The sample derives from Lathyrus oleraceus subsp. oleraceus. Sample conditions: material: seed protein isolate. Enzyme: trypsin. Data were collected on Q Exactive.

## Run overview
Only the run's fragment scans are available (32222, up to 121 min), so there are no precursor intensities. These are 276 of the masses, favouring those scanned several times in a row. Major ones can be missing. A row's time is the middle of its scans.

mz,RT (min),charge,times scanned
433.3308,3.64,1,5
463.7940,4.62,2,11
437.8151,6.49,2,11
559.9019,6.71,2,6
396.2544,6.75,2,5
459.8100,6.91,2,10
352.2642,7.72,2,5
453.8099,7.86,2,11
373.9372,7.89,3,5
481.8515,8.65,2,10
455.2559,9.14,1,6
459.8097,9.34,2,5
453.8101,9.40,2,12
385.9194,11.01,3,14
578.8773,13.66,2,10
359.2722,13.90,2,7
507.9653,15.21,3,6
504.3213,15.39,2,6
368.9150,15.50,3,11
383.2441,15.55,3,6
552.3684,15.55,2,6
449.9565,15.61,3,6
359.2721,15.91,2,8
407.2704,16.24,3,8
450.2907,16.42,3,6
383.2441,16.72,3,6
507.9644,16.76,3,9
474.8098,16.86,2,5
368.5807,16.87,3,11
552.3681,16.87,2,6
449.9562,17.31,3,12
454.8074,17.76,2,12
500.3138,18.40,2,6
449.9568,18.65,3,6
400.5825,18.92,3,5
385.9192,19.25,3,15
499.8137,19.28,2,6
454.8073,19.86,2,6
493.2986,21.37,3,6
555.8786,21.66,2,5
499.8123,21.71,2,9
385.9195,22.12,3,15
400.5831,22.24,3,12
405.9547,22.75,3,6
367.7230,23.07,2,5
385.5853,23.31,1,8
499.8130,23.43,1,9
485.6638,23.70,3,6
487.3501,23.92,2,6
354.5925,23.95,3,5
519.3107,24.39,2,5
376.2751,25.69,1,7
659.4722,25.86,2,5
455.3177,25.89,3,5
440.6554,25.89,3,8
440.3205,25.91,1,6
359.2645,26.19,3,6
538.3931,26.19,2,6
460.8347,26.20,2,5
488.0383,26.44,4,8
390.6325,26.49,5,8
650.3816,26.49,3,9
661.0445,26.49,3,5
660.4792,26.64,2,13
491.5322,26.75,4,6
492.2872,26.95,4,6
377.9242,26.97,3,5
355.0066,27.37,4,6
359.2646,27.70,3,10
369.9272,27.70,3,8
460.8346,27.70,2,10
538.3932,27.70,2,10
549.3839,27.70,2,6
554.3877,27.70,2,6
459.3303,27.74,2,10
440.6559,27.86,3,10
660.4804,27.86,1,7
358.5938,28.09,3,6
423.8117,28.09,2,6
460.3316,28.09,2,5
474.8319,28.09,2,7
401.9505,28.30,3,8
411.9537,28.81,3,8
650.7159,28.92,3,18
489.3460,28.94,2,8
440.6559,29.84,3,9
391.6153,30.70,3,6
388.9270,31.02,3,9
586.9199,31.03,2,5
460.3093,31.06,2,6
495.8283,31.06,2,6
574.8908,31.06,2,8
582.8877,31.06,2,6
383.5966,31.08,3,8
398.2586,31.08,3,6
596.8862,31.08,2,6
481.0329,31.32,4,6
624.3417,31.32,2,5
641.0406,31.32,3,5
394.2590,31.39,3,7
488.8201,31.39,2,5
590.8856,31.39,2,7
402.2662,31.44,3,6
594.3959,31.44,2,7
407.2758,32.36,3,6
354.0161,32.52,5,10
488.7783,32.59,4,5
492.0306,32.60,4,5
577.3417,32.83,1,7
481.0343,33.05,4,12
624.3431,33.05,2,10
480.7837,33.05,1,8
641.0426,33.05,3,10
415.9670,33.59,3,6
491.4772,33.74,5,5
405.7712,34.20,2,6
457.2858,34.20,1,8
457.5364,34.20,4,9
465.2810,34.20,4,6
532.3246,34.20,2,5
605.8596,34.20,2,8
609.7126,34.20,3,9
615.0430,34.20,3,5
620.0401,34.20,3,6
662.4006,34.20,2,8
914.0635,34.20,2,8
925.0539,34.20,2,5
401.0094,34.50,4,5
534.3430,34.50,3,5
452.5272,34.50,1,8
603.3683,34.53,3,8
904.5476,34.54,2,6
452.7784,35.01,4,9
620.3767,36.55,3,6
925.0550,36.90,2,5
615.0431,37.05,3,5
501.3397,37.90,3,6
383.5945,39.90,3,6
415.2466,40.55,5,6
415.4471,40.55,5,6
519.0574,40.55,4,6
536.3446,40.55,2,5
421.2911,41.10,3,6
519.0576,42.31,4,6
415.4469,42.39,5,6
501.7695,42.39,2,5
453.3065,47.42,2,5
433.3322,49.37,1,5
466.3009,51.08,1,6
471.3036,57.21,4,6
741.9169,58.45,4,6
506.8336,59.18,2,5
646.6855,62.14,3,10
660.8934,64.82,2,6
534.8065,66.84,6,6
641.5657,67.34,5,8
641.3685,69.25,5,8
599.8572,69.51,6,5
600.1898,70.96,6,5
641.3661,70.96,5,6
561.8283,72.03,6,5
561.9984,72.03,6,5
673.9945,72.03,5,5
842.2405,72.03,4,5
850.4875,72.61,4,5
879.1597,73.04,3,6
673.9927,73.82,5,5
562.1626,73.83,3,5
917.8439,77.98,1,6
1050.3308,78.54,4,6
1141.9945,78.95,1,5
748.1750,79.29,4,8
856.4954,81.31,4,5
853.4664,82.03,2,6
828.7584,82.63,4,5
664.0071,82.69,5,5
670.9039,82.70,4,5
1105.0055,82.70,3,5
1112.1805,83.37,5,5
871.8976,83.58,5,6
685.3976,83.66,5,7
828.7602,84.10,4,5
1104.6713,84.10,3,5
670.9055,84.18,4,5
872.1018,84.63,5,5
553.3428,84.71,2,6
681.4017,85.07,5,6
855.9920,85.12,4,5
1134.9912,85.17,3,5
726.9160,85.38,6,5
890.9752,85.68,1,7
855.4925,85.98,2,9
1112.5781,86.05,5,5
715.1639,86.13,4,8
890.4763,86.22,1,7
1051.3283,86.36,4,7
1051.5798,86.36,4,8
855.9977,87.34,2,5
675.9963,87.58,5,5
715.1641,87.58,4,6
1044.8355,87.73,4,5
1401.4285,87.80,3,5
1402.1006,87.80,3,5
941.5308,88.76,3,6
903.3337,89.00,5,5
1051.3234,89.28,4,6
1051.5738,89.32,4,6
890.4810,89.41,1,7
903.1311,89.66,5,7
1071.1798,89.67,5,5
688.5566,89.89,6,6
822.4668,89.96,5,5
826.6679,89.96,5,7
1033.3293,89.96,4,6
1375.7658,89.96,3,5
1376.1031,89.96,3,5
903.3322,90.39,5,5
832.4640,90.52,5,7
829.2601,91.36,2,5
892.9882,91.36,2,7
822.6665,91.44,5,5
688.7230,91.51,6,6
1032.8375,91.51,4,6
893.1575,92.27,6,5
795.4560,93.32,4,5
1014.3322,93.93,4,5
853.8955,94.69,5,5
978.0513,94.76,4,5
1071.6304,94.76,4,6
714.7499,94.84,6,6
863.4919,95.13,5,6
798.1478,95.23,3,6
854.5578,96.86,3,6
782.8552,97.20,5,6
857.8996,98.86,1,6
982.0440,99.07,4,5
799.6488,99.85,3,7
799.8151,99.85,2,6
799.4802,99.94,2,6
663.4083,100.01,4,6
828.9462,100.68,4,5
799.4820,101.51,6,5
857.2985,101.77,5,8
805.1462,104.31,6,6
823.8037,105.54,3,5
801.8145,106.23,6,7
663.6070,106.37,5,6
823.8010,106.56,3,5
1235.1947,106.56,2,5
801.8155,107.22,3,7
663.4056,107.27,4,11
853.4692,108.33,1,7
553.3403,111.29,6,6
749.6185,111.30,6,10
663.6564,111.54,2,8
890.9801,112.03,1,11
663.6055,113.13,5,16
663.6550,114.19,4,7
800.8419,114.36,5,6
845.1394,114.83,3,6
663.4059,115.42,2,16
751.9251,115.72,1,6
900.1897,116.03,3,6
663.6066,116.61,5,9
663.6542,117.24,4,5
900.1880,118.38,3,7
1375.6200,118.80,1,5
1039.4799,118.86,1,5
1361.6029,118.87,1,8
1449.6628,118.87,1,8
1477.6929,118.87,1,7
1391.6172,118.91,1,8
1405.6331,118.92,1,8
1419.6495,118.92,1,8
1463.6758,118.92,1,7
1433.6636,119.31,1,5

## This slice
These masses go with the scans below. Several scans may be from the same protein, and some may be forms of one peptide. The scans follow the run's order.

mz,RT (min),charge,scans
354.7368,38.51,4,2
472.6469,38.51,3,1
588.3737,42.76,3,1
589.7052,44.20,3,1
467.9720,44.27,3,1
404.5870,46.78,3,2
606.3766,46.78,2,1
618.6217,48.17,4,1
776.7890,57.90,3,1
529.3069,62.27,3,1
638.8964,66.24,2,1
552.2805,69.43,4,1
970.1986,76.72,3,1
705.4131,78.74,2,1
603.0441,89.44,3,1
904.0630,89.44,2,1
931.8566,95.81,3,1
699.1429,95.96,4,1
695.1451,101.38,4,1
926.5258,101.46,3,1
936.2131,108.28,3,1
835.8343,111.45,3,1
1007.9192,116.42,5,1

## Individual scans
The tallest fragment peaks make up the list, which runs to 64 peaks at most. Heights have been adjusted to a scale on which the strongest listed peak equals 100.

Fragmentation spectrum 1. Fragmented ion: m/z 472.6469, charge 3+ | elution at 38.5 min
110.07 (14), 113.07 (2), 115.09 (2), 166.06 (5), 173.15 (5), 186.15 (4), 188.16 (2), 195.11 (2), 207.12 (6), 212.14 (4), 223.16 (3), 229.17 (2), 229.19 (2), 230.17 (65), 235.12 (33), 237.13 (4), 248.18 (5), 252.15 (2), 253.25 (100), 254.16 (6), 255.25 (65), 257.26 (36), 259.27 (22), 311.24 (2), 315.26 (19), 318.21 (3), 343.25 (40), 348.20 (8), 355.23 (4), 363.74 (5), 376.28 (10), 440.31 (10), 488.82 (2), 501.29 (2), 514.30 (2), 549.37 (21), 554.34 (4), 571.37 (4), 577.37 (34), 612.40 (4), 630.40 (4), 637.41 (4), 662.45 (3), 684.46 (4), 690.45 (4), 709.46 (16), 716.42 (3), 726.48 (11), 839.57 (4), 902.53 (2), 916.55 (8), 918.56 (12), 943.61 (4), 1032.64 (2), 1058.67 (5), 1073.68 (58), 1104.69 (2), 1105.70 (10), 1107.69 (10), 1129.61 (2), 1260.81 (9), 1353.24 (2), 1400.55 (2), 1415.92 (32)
Interpreted peaks:
110.07 imm H
230.17 whole tag
315.26 a1
343.25 b1
348.20 internal PHI
355.23 y4-NH3++
363.74 y4++
376.28 y1
440.31 b2
488.82 y6++
549.37 a3
577.37 b3
612.40 y3-NH3
662.45 a4
690.45 b4
709.46 y4-NH3
726.48 y4
839.57 y5
943.61 b6
1073.68 y7
1415.92 prec
Candidates:
1. (tmt)-LPHIPRPK(tmt) [0.99]
From: Ribosomal protein (KIW84_053779, A0A9D4WTX0)

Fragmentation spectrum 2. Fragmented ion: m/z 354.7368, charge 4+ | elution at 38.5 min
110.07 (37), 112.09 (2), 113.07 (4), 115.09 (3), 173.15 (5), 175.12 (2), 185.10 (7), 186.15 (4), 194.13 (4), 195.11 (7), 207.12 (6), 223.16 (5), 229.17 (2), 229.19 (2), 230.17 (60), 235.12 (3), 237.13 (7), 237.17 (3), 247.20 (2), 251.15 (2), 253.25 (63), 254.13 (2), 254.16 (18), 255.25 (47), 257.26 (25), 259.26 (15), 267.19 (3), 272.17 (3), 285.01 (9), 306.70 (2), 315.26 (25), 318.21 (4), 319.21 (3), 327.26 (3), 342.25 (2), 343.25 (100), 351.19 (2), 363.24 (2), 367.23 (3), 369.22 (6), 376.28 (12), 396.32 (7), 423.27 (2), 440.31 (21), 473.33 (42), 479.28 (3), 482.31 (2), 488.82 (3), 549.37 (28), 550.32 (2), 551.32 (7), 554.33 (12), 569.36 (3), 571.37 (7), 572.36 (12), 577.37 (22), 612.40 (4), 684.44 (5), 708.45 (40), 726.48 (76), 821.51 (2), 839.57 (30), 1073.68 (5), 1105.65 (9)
The same neutral mass as scan 1, at another charge and at about the same time. Shared peaks include scan 1's b1, b2, b3, y1, y4, y5, y6++ and y7.
Interpreted peaks:
110.07 imm H
112.09 imm R-NH3
207.12 internal PH-CO
223.16 internal HI-CO
230.17 whole tag
235.12 internal PH
237.17 y2++
251.15 internal HI
254.16 internal PR
306.70 y3-NH3++
315.26 a1
343.25 b1
376.28 y1
440.31 b2
473.33 y2
488.82 y6++
549.37 a3
577.37 b3
612.40 y3-NH3
726.48 y4
839.57 y5
1073.68 y7
Candidates:
1. (tmt)-LPHIPRPK(tmt) [0.99]
From: Ribosomal protein (KIW84_053779, A0A9D4WTX0)

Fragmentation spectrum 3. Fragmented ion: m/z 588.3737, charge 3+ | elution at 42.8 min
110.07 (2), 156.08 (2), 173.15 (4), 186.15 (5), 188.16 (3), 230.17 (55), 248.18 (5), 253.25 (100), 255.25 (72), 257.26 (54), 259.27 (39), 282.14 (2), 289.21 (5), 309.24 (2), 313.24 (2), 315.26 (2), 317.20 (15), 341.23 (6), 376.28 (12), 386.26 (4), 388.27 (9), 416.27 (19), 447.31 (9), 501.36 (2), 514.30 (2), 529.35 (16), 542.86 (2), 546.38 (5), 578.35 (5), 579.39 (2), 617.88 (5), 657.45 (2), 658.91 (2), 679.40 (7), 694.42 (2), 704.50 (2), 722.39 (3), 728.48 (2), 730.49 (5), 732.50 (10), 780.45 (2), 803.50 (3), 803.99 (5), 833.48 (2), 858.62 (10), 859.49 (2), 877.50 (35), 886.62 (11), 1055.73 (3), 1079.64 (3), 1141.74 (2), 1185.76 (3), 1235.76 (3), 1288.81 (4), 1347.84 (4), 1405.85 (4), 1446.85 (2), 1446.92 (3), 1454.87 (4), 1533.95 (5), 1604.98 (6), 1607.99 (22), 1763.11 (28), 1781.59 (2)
Interpreted peaks:
230.17 whole tag
289.21 a1
317.20 b1
376.28 y1
388.27 a2
416.27 b2
447.31 y2
501.36 a3
529.35 b3
542.86 b6++
578.35 y3
617.88 y7++
658.91 b8++
679.40 y4
694.42 b9++
780.45 y5
858.62 a4
859.49 y6-H2O
877.50 y6
886.62 b4
1185.76 b7
1347.84 y8
1446.92 y9
1763.11 prec
Candidates:
1. (tmt)-SVIK(tmt)PTTMAK(tmt) [0.99]
From: Senescence domain-containing protein (KIW84_073925, A0A9D4VPY0)

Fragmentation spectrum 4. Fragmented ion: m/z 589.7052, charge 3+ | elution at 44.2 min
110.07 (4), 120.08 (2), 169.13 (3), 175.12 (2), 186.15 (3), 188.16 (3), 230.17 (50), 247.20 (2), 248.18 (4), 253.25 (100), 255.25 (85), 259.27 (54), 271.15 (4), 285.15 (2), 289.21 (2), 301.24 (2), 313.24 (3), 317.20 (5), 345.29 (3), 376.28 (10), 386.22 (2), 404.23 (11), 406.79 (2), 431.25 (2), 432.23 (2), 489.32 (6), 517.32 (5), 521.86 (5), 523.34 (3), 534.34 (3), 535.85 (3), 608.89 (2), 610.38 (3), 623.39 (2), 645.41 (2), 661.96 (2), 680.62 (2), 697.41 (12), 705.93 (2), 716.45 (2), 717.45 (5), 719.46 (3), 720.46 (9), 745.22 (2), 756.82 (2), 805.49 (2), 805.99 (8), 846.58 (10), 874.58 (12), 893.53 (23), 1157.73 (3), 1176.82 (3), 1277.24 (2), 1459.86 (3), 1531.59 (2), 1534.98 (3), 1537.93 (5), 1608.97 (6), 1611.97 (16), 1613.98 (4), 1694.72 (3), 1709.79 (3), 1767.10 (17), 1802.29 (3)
Interpreted peaks:
120.08 imm F
230.17 whole tag
289.21 a1
317.20 b1
376.28 y1
386.22 b2-H2O
404.23 b2
489.32 a3
517.32 b3
523.34 y2
535.85 b6++
610.38 y3
697.41 y4
846.58 a4
874.58 b4
893.53 y6
1157.73 b7
1767.10 prec
Candidates:
1. (tmt)-SSIK(tmt)PVSSFK(tmt) [0.99]
From: Autophagy-related protein 3 (KIW84_074803, A0A9D4ZXB5)

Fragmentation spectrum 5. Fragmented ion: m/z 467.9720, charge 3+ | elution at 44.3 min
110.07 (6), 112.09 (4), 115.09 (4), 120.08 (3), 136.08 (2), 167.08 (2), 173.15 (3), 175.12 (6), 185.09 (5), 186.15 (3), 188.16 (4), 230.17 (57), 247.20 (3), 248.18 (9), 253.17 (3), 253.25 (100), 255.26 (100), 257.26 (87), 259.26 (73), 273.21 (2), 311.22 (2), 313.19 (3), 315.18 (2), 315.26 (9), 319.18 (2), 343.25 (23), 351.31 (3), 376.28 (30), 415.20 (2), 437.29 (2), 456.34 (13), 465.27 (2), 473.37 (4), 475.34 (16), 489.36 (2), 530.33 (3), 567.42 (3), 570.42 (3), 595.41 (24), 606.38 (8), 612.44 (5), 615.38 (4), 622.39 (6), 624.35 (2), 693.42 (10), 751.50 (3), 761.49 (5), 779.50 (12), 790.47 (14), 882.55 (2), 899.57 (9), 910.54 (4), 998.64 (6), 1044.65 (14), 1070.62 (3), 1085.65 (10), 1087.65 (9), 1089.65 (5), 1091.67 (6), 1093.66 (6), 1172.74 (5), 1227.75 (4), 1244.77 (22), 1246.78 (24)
Interpreted peaks:
112.09 imm R-NH3
230.17 whole tag
315.26 a1
343.25 b1
376.28 y1
415.20 internal PSMV
456.34 b2
465.27 y6-NH3++
475.34 y2
530.33 y7++
595.41 b3-NH3
606.38 y3
612.44 b3
693.42 y4
779.50 b5-NH3
790.47 y5
910.54 b6-NH3
Candidates:
1. (tmt)-LLRPSMVK(tmt) [0.99]
From: GrpE protein homolog (KIW84_032845, A0A9D4XVC0)

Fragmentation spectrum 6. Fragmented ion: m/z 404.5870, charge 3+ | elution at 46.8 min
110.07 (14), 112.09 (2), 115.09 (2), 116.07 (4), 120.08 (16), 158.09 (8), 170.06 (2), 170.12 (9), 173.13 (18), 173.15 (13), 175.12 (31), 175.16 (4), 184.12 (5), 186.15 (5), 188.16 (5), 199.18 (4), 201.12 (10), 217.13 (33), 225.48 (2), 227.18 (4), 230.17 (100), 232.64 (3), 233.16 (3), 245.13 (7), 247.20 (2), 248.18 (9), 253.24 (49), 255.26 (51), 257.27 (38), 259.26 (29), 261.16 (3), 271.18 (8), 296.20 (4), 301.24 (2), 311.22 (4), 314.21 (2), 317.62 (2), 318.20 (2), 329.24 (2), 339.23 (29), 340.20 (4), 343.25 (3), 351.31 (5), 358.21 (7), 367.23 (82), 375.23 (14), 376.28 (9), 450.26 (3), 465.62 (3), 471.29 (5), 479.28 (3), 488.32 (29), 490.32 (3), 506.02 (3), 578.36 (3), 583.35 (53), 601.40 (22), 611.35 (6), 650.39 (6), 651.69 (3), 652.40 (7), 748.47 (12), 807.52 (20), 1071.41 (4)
Interpreted peaks:
110.07 imm H
112.09 imm R-NH3
120.08 imm F
158.09 y1-NH3
173.13 internal LS-CO
175.12 y1
184.12 b1++
199.18 internal IL-CO
201.12 internal LS
217.13 internal PF-CO
227.18 internal IL
230.17 whole tag
232.64 b2++
233.16 internal FI-CO
245.13 internal PF
261.16 internal FI
271.18 y2-NH3
296.20 internal ILS-H2O
314.21 internal ILS
339.23 a1
358.21 y3-NH3
367.23 b1
375.23 y3
471.29 y4-NH3
488.32 y4
583.35 a3
601.40 y5
611.35 b3
748.47 y6
Candidates:
1. (tmt)-HPFILSIR [0.99]
From: aminopyrimidine aminohydrolase (KIW84_040875, A0A9D4X6Q6)

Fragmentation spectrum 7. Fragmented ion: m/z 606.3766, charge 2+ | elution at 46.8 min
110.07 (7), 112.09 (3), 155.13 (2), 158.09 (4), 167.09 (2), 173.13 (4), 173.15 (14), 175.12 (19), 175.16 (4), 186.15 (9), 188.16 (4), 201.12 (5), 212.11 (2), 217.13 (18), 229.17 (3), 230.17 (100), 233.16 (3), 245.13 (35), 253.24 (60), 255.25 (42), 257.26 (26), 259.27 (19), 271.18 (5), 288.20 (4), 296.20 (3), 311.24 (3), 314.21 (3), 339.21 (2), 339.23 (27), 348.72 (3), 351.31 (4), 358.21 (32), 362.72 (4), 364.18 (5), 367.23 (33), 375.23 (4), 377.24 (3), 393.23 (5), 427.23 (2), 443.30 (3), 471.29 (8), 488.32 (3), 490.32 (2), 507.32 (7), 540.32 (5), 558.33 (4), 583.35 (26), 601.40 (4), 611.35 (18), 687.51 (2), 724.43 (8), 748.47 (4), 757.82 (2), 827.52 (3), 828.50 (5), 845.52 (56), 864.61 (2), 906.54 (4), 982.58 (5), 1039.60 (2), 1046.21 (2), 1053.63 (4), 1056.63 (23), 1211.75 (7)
The same neutral mass as scan 6, at another charge and at about the same time. The peaks in common include that scan's b1, b3, y1, y3, y4, y5 and y6.
Interpreted peaks:
110.07 imm H
112.09 imm R-NH3
158.09 y1-NH3
175.12 y1
230.17 whole tag
271.18 y2-NH3
288.20 y2
296.20 internal ILS-H2O
314.21 internal ILS
339.23 a1
358.21 y3-NH3
362.72 b4++
367.23 b1
375.23 y3
471.29 y4-NH3
488.32 y4
558.33 internal PFILS
583.35 a3
601.40 y5
611.35 b3
724.43 b4
748.47 y6
827.52 y7-H2O
828.50 y7-NH3
845.52 y7
906.54 b6-H2O
1211.75 prec
Candidates:
1. (tmt)-HPFILSIR [0.99]
From: aminopyrimidine aminohydrolase (KIW84_040875, A0A9D4X6Q6)

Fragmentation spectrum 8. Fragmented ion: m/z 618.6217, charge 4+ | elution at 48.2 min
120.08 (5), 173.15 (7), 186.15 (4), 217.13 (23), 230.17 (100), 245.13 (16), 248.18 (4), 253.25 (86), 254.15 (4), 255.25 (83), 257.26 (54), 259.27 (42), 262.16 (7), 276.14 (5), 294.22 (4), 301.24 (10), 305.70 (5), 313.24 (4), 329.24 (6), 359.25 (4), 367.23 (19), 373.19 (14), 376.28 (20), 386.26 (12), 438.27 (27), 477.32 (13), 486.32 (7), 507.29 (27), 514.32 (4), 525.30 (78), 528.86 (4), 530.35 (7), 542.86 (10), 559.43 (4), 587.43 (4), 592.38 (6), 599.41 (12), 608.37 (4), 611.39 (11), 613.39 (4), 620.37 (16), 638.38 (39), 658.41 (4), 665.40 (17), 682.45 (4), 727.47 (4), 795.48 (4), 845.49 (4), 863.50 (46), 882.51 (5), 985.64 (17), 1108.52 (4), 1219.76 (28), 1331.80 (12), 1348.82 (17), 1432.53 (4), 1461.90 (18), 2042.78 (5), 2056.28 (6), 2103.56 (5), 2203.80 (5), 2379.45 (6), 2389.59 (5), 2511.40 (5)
Interpreted peaks:
120.08 imm F
230.17 whole tag
254.15 b3-H2O++
359.25 y1-NH3
367.23 b1
373.19 internal PFQ
376.28 y1
438.27 b2
477.32 y2
507.29 b3-H2O
525.30 b3
599.41 internal LQK(tmt)
620.37 b4-H2O
638.38 b4
665.40 y4
727.47 internal QLQK(tmt)
795.48 y10++
845.49 y6-H2O
863.50 y6
882.51 b6
1331.80 y8-NH3
1348.82 y8
1461.90 y9
Candidates:
1. (tmt)-HASIPFQLQK(tmt)PTSTTK(tmt) [0.99]
From: Protein disulfide-isomerase (KIW84_076133, A0A9D4VVN5)

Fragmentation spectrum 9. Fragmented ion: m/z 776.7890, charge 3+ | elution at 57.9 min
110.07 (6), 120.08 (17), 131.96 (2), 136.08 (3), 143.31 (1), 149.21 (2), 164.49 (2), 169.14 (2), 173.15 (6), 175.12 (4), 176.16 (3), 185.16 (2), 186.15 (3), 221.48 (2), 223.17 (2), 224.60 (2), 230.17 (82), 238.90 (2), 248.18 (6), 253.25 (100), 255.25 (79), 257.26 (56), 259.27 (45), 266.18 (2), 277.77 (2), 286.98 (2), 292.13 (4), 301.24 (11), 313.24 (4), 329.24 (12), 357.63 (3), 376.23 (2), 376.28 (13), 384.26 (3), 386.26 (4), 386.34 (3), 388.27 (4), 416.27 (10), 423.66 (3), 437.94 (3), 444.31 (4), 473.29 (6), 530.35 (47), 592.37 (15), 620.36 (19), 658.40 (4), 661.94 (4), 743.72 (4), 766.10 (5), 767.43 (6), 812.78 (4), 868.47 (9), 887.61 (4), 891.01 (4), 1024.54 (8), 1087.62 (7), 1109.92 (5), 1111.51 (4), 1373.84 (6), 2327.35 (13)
Interpreted peaks:
120.08 imm F
230.17 whole tag
292.13 internal SGF
301.24 a1
329.24 b1
376.28 y1
388.27 a2
416.27 b2
444.31 y4++
473.29 b3
530.35 y3
592.37 a4
620.36 b4
658.40 internal VNSK(tmt)
767.43 b5
868.47 b6
887.61 y4
891.01 b13-H2O++
1024.54 b8-H2O
1373.84 y9
Candidates:
1. (tmt)-VSGFFTSSVVNSK(tmt)PGK(tmt) [0.99]
From: Senescence domain-containing protein (KIW84_073925, A0A9D4VPY0)

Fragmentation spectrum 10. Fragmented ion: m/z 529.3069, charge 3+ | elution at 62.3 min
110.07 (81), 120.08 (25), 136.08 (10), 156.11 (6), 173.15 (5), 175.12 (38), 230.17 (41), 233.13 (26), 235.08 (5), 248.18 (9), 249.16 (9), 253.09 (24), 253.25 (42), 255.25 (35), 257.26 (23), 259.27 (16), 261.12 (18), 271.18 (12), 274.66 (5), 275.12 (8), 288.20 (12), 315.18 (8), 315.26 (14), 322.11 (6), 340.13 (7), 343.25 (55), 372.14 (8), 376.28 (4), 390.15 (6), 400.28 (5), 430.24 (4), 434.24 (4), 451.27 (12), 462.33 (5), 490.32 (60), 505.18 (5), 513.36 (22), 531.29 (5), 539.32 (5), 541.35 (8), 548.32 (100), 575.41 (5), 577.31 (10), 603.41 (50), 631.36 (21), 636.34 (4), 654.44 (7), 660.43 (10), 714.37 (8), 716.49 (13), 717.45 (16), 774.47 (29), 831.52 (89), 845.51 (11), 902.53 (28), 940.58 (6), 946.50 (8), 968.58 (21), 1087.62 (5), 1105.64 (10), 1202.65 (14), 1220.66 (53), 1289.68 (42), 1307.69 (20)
Interpreted peaks:
110.07 imm H
120.08 imm F
175.12 y1
230.17 whole tag
315.26 a1
343.25 b1
430.24 y4
513.36 a3
541.35 b3
577.31 y5
654.44 b4
714.37 y6
Candidates:
1. (tmt)-LPTLAFHFSPAR [0.99]
From: PH domain-containing protein (KIW84_025116, A0A9D4YHF3)
Likely interfering peptide: (tmt)-LFLLDHHDSIM(ox)PYLR, 4+, precursor 529.54. Ions: y2 288.20, y3 451.27, b2 490.32, y4 548.32, b3 603.41, b4 716.49, b5 831.52, b6 968.58, b7 1105.64, b8 1220.66, b9 1307.69

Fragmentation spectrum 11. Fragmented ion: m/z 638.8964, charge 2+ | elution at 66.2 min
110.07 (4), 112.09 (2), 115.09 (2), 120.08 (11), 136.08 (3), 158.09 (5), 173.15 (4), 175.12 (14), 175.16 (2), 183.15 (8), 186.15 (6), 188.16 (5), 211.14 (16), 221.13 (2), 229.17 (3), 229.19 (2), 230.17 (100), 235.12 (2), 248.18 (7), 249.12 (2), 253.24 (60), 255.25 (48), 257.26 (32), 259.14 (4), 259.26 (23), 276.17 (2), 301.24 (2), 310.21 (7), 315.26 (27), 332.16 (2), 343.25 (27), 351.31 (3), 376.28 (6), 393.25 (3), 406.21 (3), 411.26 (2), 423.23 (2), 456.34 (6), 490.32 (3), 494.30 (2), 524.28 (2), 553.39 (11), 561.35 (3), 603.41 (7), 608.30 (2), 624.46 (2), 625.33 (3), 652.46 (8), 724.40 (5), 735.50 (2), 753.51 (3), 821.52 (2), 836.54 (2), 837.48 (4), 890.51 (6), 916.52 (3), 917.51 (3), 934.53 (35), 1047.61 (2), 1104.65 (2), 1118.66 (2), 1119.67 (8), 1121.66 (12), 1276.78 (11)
Interpreted peaks:
112.09 imm R-NH3
120.08 imm F
158.09 y1-NH3
175.12 y1
230.17 whole tag
259.14 y2-NH3
276.17 y2
310.21 internal PLV
315.26 a1
343.25 b1
406.21 y3-NH3
411.26 internal PLVT
423.23 y3
524.28 y4
553.39 b3
608.30 y5-NH3
624.46 a4
625.33 y5
652.46 b4
724.40 y6
735.50 b5-H2O
753.51 b5
836.54 b6-H2O
837.48 y7
916.52 y8-H2O
917.51 y8-NH3
934.53 y8
1276.78 prec
Candidates:
1. (tmt)-LPLVTTFTR [0.99]
From: Protein disulfide-isomerase (KIW84_076133, A0A9D4VVN5)

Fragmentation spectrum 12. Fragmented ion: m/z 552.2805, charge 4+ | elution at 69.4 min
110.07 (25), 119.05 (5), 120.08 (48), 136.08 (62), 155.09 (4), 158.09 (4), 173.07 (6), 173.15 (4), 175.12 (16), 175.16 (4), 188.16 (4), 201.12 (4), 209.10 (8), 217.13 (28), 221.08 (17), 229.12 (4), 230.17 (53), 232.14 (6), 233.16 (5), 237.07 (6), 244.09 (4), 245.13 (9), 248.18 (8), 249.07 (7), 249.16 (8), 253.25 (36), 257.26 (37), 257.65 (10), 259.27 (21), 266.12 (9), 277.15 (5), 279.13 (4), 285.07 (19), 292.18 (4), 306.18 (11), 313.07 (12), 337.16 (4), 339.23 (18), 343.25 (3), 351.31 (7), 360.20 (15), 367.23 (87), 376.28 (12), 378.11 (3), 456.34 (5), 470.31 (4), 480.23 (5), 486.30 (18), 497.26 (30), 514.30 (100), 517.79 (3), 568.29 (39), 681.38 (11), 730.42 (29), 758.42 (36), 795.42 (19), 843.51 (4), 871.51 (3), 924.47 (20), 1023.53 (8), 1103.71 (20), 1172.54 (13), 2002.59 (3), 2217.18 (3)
Interpreted peaks:
110.07 imm H
120.08 imm F
136.08 imm Y
158.09 y1-NH3
175.12 y1
201.12 internal VE-CO
209.10 internal AH
217.13 internal FP-CO
221.08 internal C[+45.9877]V-CO
229.12 internal VE
230.17 whole tag
232.14 y2
244.09 internal EN
245.13 internal FP
249.07 internal C[+45.9877]V
249.16 internal IY-CO
257.65 b2++
266.12 internal HQ
277.15 internal IY
285.07 internal YC[+45.9877]-CO
306.18 b3++
313.07 internal YC[+45.9877]
337.16 internal AHQ
339.23 a1
360.20 y3
367.23 b1
378.11 internal C[+45.9877]VE
480.23 y4-NH3
486.30 a2
497.26 y4
514.30 b2
517.79 b6++
568.29 y5
681.38 y6
730.42 a4
758.42 b4
795.42 y7
843.51 a5
871.51 b5
924.47 y8
1023.53 y9
1172.54 y10
Candidates:
1. [+229.1629]-HFPFIYC[+45.9877]VENLAHQGR [0.90]
From: Gamma-interferon-inducible lysosomal thiol reductase (KIW84_054388, A0A9D4WV69)

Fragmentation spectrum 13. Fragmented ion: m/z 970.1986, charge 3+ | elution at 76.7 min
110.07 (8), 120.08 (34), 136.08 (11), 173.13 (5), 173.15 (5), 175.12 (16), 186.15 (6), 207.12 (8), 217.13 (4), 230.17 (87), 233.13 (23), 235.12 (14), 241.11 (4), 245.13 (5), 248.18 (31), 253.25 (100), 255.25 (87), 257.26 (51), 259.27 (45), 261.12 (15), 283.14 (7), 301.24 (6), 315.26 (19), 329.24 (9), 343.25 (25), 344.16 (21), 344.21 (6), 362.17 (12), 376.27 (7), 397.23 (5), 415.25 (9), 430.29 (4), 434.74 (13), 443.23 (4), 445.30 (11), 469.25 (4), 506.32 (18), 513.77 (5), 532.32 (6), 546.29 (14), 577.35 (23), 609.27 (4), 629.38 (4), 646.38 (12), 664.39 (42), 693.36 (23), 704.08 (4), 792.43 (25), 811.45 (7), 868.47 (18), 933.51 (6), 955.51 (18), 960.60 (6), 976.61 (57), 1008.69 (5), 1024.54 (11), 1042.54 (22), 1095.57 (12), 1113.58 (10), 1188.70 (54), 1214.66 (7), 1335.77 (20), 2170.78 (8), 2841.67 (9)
Interpreted peaks:
120.08 imm F
136.08 imm Y
175.12 y1
230.17 whole tag
315.26 a1
343.25 b1
344.16 internal PYT-H2O
362.17 internal PYT
445.30 y5++
506.32 b2
532.32 y4
577.35 b3
646.38 b4-H2O
664.39 b4
811.45 b5
868.47 b6
955.51 b7
976.61 y6
1024.54 b8-H2O
1042.54 b8
1095.57 b9-H2O
1113.58 b9
1188.70 y8
1335.77 y9
Candidates:
1. (tmt)-IYASFGSSAPYTVFPDSK(tmt)PFLR [0.99]
From: Haloacid dehalogenase-like hydrolase domain-containing protein 3 (KIW84_014187, A0A9D5BM27)

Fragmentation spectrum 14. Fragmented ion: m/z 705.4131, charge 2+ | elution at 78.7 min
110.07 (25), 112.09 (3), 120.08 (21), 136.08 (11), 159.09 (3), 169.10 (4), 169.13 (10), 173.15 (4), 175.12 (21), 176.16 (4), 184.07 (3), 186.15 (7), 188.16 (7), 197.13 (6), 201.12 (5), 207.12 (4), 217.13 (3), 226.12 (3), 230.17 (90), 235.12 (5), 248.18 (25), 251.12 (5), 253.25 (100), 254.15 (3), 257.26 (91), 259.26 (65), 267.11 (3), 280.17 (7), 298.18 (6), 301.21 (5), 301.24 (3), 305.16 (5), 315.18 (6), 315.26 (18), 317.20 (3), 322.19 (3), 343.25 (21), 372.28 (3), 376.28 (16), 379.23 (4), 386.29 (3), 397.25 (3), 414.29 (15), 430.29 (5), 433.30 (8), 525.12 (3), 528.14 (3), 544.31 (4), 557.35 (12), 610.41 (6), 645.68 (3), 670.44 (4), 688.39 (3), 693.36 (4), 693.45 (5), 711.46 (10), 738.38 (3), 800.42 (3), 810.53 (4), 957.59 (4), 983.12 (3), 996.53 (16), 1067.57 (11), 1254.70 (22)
Interpreted peaks:
112.09 imm R-NH3
120.08 imm F
175.12 y1
230.17 whole tag
280.17 internal PVT-H2O
298.18 internal PVT
305.16 y2-NH3
315.26 a1
322.19 y2
343.25 b1
386.29 a2
397.25 internal PVTV
414.29 b2
544.31 internal PVTVF
610.41 b4
693.45 b5-H2O
711.46 b5
810.53 b6
957.59 b7
996.53 y8
1067.57 y9
Candidates:
1. (tmt)-LAPVTVFMFR [0.99]
From: DUF7894 domain-containing protein (KIW84_010459, A0A9D4YK16)

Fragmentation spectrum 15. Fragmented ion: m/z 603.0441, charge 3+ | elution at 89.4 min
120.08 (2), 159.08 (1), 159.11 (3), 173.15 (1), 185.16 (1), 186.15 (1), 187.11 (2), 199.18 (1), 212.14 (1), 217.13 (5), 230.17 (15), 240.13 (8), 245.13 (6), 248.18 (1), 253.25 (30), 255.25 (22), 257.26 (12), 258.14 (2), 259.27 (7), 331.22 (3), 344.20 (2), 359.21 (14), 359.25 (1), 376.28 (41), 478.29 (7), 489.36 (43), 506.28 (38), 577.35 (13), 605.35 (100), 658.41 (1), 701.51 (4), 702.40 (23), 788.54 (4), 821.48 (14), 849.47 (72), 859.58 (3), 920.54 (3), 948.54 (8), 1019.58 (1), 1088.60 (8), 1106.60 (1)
Interpreted peaks:
120.08 imm F
159.08 internal AS
159.11 internal SV-CO
187.11 internal SV
217.13 internal PF-CO
230.17 whole tag
240.13 internal VAS-H2O
245.13 internal PF
258.14 internal VAS
331.22 a1
344.20 internal FVP
359.21 b1
359.25 y1-NH3
376.28 y1
478.29 a2
489.36 y2
506.28 b2
577.35 a3
605.35 b3
701.51 y4
702.40 b4
788.54 y5
821.48 a5
849.47 b5
859.58 y6
920.54 a6
948.54 b6
1019.58 b7
1088.60 b8-H2O
1106.60 b8
Candidates:
1. (tmt)-EFVPFVASVLIK(tmt) [0.99]
From: aminopyrimidine aminohydrolase (KIW84_040875, A0A9D4X6Q6)

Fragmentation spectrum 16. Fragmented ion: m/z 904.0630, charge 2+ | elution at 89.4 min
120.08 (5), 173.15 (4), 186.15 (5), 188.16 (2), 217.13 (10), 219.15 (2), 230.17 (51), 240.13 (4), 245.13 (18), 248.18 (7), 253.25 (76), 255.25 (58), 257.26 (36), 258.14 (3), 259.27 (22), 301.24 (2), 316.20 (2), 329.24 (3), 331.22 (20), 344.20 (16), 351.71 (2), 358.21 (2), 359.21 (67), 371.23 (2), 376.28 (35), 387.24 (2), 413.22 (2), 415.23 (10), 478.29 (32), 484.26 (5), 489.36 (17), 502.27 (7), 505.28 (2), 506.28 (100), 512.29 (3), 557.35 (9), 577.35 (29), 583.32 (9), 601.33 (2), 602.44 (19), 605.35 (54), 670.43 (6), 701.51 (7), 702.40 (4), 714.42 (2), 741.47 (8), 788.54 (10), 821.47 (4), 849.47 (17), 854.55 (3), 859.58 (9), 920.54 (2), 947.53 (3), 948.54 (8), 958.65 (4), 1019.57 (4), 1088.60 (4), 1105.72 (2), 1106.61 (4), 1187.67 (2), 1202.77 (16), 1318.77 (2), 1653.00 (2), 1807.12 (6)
The same neutral mass as scan 15, at another charge and at about the same time. Shared peaks include that scan's b6, b7, b8, y1, y2, y4, y5 and y6.
Interpreted peaks:
120.08 imm F
217.13 internal PF-CO
230.17 whole tag
240.13 internal VAS-H2O
245.13 internal PF
258.14 internal VAS
331.22 a1
344.20 internal FVP
359.21 b1
371.23 internal ASVL
376.28 y1
415.23 internal PFVA
478.29 a2
489.36 y2
502.27 internal PFVAS
506.28 b2
577.35 a3
601.33 internal PFVASV
602.44 y3
605.35 b3
701.51 y4
702.40 b4
788.54 y5
821.47 a5
849.47 b5
859.58 y6
920.54 a6
948.54 b6
958.65 y7
1019.57 b7
1088.60 b8-H2O
1105.72 y8
1106.61 b8
1187.67 b9-H2O
1202.77 y9
1318.77 b10
1807.12 prec
Candidates:
1. (tmt)-EFVPFVASVLIK(tmt) [0.99]
From: aminopyrimidine aminohydrolase (KIW84_040875, A0A9D4X6Q6)

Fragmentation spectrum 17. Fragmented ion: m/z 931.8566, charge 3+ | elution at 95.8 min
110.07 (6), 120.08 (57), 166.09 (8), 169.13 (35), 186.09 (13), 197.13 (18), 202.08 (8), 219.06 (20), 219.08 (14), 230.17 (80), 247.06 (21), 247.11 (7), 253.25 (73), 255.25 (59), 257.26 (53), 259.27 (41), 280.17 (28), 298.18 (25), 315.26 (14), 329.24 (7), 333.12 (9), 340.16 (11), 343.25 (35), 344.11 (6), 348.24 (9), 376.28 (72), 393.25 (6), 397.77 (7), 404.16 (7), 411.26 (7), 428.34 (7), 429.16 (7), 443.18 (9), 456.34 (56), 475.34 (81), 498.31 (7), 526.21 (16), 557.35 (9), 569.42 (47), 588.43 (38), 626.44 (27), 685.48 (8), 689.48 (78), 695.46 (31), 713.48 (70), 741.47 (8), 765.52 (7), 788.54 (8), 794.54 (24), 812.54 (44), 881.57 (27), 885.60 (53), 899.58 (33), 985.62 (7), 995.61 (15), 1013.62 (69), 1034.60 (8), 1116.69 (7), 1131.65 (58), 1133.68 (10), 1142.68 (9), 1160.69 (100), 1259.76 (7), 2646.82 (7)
Interpreted peaks:
120.08 imm F
169.13 internal PV-CO
186.09 internal AN
197.13 internal PV
202.08 internal SN
219.06 internal PC[+45.9877]-CO
219.08 internal M[+15.9949]A
230.17 whole tag
247.06 internal PC[+45.9877]
247.11 internal VM[+15.9949]
280.17 internal PVT-H2O
298.18 internal PVT
315.26 a1
333.12 internal M[+15.9949]AN
343.25 b1
344.11 internal PC[+45.9877]P
376.28 y1
404.16 internal M[+15.9949]ANA
411.26 internal PVTI
428.34 a2
443.18 internal PC[+45.9877]PV
456.34 b2
475.34 y2
569.42 b3
588.43 y3
626.44 b4
685.48 a5
689.48 y4
695.46 b5-H2O
713.48 b5
788.54 y5
794.54 b6-H2O
812.54 b6
881.57 b7-H2O
885.60 y6
899.58 b7
985.62 a8
995.61 b8-H2O
1013.62 b8
1034.60 y7
1131.65 y8
1142.68 b9-H2O
1160.69 b9
1259.76 b10
Candidates:
1. [+229.1629]-ILLGSVSNFVM[+15.9949]ANAPC[+45.9877]PVTIVK[+229.1629] [0.90]
From: C2.6 protein (C2.6, Q0WX62)

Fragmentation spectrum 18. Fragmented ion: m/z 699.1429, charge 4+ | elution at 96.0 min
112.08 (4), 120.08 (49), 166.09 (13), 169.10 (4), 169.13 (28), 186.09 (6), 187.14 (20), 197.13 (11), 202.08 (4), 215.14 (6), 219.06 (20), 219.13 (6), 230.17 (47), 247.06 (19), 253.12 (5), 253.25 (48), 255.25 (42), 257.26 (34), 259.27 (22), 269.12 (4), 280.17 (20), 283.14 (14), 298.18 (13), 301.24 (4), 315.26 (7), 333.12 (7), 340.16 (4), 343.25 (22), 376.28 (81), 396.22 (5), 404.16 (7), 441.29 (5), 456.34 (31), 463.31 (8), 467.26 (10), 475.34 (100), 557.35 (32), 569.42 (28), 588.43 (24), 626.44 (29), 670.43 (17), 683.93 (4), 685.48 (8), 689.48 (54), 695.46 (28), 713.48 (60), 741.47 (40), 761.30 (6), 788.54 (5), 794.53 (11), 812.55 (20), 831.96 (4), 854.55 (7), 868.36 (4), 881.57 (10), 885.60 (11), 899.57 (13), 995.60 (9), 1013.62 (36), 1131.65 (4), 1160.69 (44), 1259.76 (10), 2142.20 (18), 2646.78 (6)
Same neutral mass as scan 17, in a different charge state and at about the same time. Shared peaks include scan 17's b10, y1, y2, y3, y4, y5, y6 and y8.
Interpreted peaks:
120.08 imm F
169.10 internal AP
169.13 internal PV-CO
186.09 internal AN
187.14 internal TI-CO
197.13 internal PV
202.08 internal SN
215.14 internal TI
219.06 internal PC[+45.9877]-CO
230.17 whole tag
247.06 internal PC[+45.9877]
280.17 internal PVT-H2O
283.14 internal NAP
298.18 internal PVT
315.26 a1
333.12 internal M[+15.9949]AN
343.25 b1
376.28 y1
404.16 internal M[+15.9949]ANA
456.34 b2
475.34 y2
569.42 b3
588.43 y3
626.44 b4
685.48 a5
689.48 y4
695.46 b5-H2O
713.48 b5
788.54 y5
794.53 b6-H2O
812.55 b6
881.57 b7-H2O
885.60 y6
899.57 b7
995.60 b8-H2O
1013.62 b8
1131.65 y8
1160.69 b9
1259.76 b10
Candidates:
1. [+229.1629]-ILLGSVSNFVM[+15.9949]ANAPC[+45.9877]PVTIVK[+229.1629] [0.90]
From: C2.6 protein (C2.6, Q0WX62)

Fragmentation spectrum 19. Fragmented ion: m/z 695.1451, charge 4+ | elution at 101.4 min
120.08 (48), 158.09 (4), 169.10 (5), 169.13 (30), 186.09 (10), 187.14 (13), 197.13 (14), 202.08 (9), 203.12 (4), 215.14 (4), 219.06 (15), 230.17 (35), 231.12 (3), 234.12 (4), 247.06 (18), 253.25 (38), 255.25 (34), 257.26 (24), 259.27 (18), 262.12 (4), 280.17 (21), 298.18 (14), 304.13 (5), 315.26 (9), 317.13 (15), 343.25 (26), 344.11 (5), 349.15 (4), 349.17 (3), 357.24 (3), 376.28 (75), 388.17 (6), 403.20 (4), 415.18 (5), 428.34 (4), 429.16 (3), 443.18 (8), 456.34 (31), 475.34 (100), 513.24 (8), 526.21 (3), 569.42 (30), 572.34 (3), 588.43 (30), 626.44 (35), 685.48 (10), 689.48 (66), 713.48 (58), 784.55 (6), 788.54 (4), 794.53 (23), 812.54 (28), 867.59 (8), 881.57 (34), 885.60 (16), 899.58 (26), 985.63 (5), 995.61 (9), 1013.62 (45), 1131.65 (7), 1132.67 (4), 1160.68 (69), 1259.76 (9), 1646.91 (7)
Relative to scan 18, the neutral mass is about 15.99 Da lighter. Recurring here: scan 18's b10, y1, y2, y3, y4, y5, y6 and y8.
Interpreted peaks:
120.08 imm F
158.09 internal AN-CO
169.10 internal AP
169.13 internal PV-CO
186.09 internal AN
187.14 internal TI-CO
197.13 internal PV
202.08 internal SN
203.12 internal VM-CO
215.14 internal TI
219.06 internal PC[+45.9877]-CO
230.17 whole tag
231.12 internal VM
234.12 internal NF-CO
247.06 internal PC[+45.9877]
262.12 internal NF
280.17 internal PVT-H2O
298.18 internal PVT
315.26 a1
317.13 internal MAN
343.25 b1
344.11 internal PC[+45.9877]P
349.15 internal SNF
376.28 y1
388.17 internal MANA
428.34 a2
443.18 internal PC[+45.9877]PV
456.34 b2
475.34 y2
569.42 b3
588.43 y3
626.44 b4
685.48 a5
689.48 y4
713.48 b5
784.55 a6
788.54 y5
794.53 b6-H2O
812.54 b6
867.59 y6-H2O
881.57 b7-H2O
885.60 y6
899.58 b7
985.63 a8
995.61 b8-H2O
1013.62 b8
1131.65 y8
1160.68 b9
1259.76 b10
1646.91 b14
Candidates:
1. [+229.1629]-ILLGSVSNFVMANAPC[+45.9877]PVTIVK[+229.1629] [0.90]
From: C2.6 protein (C2.6, Q0WX62)

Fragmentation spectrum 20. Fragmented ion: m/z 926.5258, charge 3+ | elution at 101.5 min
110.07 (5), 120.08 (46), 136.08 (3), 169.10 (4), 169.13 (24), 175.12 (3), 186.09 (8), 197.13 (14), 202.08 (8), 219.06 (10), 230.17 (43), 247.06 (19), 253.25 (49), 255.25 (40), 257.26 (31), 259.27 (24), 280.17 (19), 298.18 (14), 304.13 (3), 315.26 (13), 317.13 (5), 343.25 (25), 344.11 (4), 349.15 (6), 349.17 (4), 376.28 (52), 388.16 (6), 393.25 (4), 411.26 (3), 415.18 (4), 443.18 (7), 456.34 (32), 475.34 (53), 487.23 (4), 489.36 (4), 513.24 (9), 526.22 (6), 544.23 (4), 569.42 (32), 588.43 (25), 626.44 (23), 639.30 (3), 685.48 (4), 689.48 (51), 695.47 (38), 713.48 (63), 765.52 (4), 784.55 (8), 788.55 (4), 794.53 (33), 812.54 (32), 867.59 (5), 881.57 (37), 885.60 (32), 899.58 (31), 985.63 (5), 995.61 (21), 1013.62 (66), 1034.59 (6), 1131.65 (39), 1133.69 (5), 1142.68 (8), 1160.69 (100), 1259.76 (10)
Same neutral mass as scan 19, at another charge and at about the same time. Shared peaks include that scan's b10, y1, y2, y3, y4, y5, y6 and y8.
Interpreted peaks:
120.08 imm F
169.10 internal AP
169.13 internal PV-CO
186.09 internal AN
197.13 internal PV
202.08 internal SN
219.06 internal PC[+45.9877]-CO
230.17 whole tag
247.06 internal PC[+45.9877]
280.17 internal PVT-H2O
298.18 internal PVT
315.26 a1
317.13 internal MAN
343.25 b1
344.11 internal PC[+45.9877]P
349.15 internal SNF
376.28 y1
388.16 internal MANA
411.26 internal PVTI
443.18 internal PC[+45.9877]PV
456.34 b2
475.34 y2
544.23 internal PC[+45.9877]PVT
569.42 b3
588.43 y3
626.44 b4
685.48 a5
689.48 y4
695.47 b5-H2O
713.48 b5
784.55 a6
788.55 y5
794.53 b6-H2O
812.54 b6
867.59 y6-H2O
881.57 b7-H2O
885.60 y6
899.58 b7
985.63 a8
995.61 b8-H2O
1013.62 b8
1034.59 y7
1131.65 y8
1142.68 b9-H2O
1160.69 b9
1259.76 b10
Candidates:
1. [+229.1629]-ILLGSVSNFVMANAPC[+45.9877]PVTIVK[+229.1629] [0.90]
From: C2.6 protein (C2.6, Q0WX62)

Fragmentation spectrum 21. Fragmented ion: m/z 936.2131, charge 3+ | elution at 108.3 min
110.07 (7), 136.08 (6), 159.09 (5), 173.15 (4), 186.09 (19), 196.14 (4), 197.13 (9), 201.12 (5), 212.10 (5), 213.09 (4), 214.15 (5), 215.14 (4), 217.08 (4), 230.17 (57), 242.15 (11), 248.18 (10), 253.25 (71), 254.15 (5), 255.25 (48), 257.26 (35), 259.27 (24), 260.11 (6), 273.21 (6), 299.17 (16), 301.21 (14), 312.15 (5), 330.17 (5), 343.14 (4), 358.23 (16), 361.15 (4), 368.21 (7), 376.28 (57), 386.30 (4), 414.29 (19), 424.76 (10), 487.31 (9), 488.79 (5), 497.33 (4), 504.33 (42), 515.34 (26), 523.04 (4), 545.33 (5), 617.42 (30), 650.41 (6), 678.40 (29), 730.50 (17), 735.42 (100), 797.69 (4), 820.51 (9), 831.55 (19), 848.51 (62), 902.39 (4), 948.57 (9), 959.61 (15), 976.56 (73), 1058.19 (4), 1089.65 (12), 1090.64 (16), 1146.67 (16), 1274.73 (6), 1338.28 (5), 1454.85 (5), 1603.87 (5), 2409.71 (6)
Interpreted peaks:
136.08 imm Y
186.09 internal GQ
197.13 internal LT-H2O
214.15 internal IQ-CO
215.14 internal LT
217.08 internal TD
230.17 whole tag
242.15 internal IQ
260.11 internal MQ
273.21 a1
299.17 internal GIQ
301.21 b1
312.15 internal ITD-H2O
330.17 internal ITD
343.14 internal MQT-H2O
361.15 internal MQT
376.28 y1
386.30 a2
414.29 b2
487.31 y2-NH3
497.33 b3-H2O
504.33 y2
515.34 b3
617.42 y3
650.41 a4
678.40 b4
730.50 y4
735.42 b5
820.51 a6
831.55 y5
848.51 b6
948.57 a7
959.61 y6
976.56 b7
1089.65 b8
1090.64 y7
1146.67 b9
1274.73 b10
Candidates:
1. (tmt)-ALTYGIQIGQITDIMQTLLQK(tmt) [0.99]
From: DUF7894 domain-containing protein (KIW84_010459, A0A9D4YK16)

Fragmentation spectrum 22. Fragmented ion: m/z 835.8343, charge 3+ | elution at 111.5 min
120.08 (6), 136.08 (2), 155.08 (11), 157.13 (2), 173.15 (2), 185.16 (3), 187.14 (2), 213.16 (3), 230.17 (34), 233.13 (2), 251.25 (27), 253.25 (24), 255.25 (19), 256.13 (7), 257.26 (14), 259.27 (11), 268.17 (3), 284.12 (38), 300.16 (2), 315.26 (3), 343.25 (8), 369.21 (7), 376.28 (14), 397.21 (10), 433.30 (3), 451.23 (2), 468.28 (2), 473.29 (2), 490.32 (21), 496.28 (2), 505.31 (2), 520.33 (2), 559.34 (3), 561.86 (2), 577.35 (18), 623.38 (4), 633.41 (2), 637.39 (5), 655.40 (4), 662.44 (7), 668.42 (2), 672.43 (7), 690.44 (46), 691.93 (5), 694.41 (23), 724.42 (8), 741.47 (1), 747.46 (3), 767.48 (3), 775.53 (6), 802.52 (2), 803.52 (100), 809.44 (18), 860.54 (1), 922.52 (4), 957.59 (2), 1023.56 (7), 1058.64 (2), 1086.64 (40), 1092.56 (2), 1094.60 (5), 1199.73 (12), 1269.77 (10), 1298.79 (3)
Interpreted peaks:
120.08 imm F
155.08 internal PG
185.16 internal IV-CO
213.16 internal IV
230.17 whole tag
268.17 internal LPG
284.12 internal PGE
300.16 internal GEI
315.26 a1
343.25 b1
376.28 y1
397.21 internal LPGE
473.29 y2-NH3
490.32 b2
496.28 internal PGEIV
559.34 b3-H2O
577.35 b3
637.39 y3
662.44 a4
672.43 b4-H2O
690.44 b4
694.41 y4
775.53 a5
803.52 b5
809.44 y5
922.52 y6
957.59 b7
1023.56 y7
1058.64 a8
1086.64 b8
1094.60 y8
1199.73 b9
1298.79 b10
Candidates:
1. (tmt)-LFSLLPGEIVLATLDGFNK(tmt) [0.99]
From: Senescence domain-containing protein (KIW84_073925, A0A9D4VPY0)

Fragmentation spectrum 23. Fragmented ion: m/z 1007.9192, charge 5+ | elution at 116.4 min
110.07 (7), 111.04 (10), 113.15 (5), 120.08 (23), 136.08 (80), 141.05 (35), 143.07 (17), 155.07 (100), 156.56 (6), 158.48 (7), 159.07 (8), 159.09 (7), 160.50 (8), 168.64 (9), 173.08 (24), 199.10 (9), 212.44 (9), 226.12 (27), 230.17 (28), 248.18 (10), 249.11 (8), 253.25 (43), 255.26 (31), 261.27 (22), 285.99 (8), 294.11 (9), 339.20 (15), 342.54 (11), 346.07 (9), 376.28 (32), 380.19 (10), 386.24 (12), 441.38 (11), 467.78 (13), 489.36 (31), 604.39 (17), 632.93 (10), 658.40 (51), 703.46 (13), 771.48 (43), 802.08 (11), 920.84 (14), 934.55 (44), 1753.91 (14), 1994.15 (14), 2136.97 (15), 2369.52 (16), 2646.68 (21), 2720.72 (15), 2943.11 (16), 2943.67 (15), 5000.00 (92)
Interpreted peaks:
120.08 imm F
136.08 imm Y
230.17 whole tag
339.20 internal LPQ
376.28 y1
489.36 y2
604.39 y3
658.40 b4
703.46 y4
771.48 b5
934.55 b6
Candidates:
1. [+229.1629]-VSLELYYESLC[+45.9877]PYC[+45.9877]ANFIVNYLPQIFQQEDLLSIVDLK[+229.1629] isolated at M+2 [0.50]
From: Gamma-interferon-inducible lysosomal thiol reductase (KIW84_054388, A0A9D4WV69), if the peptide is right

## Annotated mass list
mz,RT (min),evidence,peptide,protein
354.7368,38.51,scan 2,(tmt)-LPHIPRPK(tmt),Ribosomal protein (A0A9D4WTX0)
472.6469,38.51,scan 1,(tmt)-LPHIPRPK(tmt),Ribosomal protein (A0A9D4WTX0)
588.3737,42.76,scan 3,(tmt)-SVIK(tmt)PTTMAK(tmt),Senescence domain-containing protein (A0A9D4VPY0)
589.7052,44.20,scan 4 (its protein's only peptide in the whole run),(tmt)-SSIK(tmt)PVSSFK(tmt),Autophagy-related protein 3 (A0A9D4ZXB5) (rests on one peptide)
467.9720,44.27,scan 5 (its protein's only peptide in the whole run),(tmt)-LLRPSMVK(tmt),GrpE protein homolog (A0A9D4XVC0) (rests on one peptide)
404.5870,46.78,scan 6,(tmt)-HPFILSIR,aminopyrimidine aminohydrolase (A0A9D4X6Q6)
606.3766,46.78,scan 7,(tmt)-HPFILSIR,aminopyrimidine aminohydrolase (A0A9D4X6Q6)
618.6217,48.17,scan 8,(tmt)-HASIPFQLQK(tmt)PTSTTK(tmt),Protein disulfide-isomerase (A0A9D4VVN5)
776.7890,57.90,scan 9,(tmt)-VSGFFTSSVVNSK(tmt)PGK(tmt),Senescence domain-containing protein (A0A9D4VPY0)
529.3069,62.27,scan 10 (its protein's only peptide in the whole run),(tmt)-LPTLAFHFSPAR,PH domain-containing protein (A0A9D4YHF3) (rests on one peptide)
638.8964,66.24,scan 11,(tmt)-LPLVTTFTR,Protein disulfide-isomerase (A0A9D4VVN5)
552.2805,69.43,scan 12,[+229.1629]-HFPFIYC[+45.9877]VENLAHQGR,Gamma-interferon-inducible lysosomal thiol reductase (A0A9D4WV69)
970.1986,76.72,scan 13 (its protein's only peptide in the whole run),(tmt)-IYASFGSSAPYTVFPDSK(tmt)PFLR,Haloacid dehalogenase-like hydrolase domain-containing protein 3 (A0A9D5BM27) (rests on one peptide)
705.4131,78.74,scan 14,(tmt)-LAPVTVFMFR,DUF7894 domain-containing protein (A0A9D4YK16)
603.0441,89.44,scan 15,(tmt)-EFVPFVASVLIK(tmt),aminopyrimidine aminohydrolase (A0A9D4X6Q6)
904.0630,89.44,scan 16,(tmt)-EFVPFVASVLIK(tmt),aminopyrimidine aminohydrolase (A0A9D4X6Q6)
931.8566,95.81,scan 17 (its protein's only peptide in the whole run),[+229.1629]-ILLGSVSNFVM[+15.9949]ANAPC[+45.9877]PVTIVK[+229.1629],C2.6 (rests on one peptide)
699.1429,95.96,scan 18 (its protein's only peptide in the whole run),[+229.1629]-ILLGSVSNFVM[+15.9949]ANAPC[+45.9877]PVTIVK[+229.1629],C2.6 (rests on one peptide)
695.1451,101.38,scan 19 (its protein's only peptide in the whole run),[+229.1629]-ILLGSVSNFVMANAPC[+45.9877]PVTIVK[+229.1629],C2.6 (rests on one peptide)
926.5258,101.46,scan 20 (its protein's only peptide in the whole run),[+229.1629]-ILLGSVSNFVMANAPC[+45.9877]PVTIVK[+229.1629],C2.6 (rests on one peptide)
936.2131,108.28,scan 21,(tmt)-ALTYGIQIGQITDIMQTLLQK(tmt),DUF7894 domain-containing protein (A0A9D4YK16)
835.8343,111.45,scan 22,(tmt)-LFSLLPGEIVLATLDGFNK(tmt),Senescence domain-containing protein (A0A9D4VPY0)
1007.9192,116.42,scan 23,[+229.1629]-VSLELYYESLC[+45.9877]PYC[+45.9877]ANFIVNYLPQIFQQEDLLSIVDLK[+229.1629] isolated at M+2 (only a guess),"Gamma-interferon-inducible lysosomal thiol reductase (A0A9D4WV69), if the peptide is right"

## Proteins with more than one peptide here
- Scans 3, 9 and 22: 3 peptides of Senescence domain-containing protein (KIW84_073925, A0A9D4VPY0). These scans cover residues 319-334, 336-354 and 418-427 of its 441 residues.
- Scans 6, 7, 15 and 16: 2 peptides of aminopyrimidine aminohydrolase (KIW84_040875, A0A9D4X6Q6). These scans cover residues 30-37 and 59-70 of its 227 residues.
- Scans 8 and 11: 2 peptides of Protein disulfide-isomerase (KIW84_076133, A0A9D4VVN5). These scans cover residues 309-317 and 545-560 of its 583 residues.
- Scans 14 and 21: 2 peptides of DUF7894 domain-containing protein (KIW84_010459, A0A9D4YK16). These scans cover residues 3-12 and 131-151 of its 242 residues.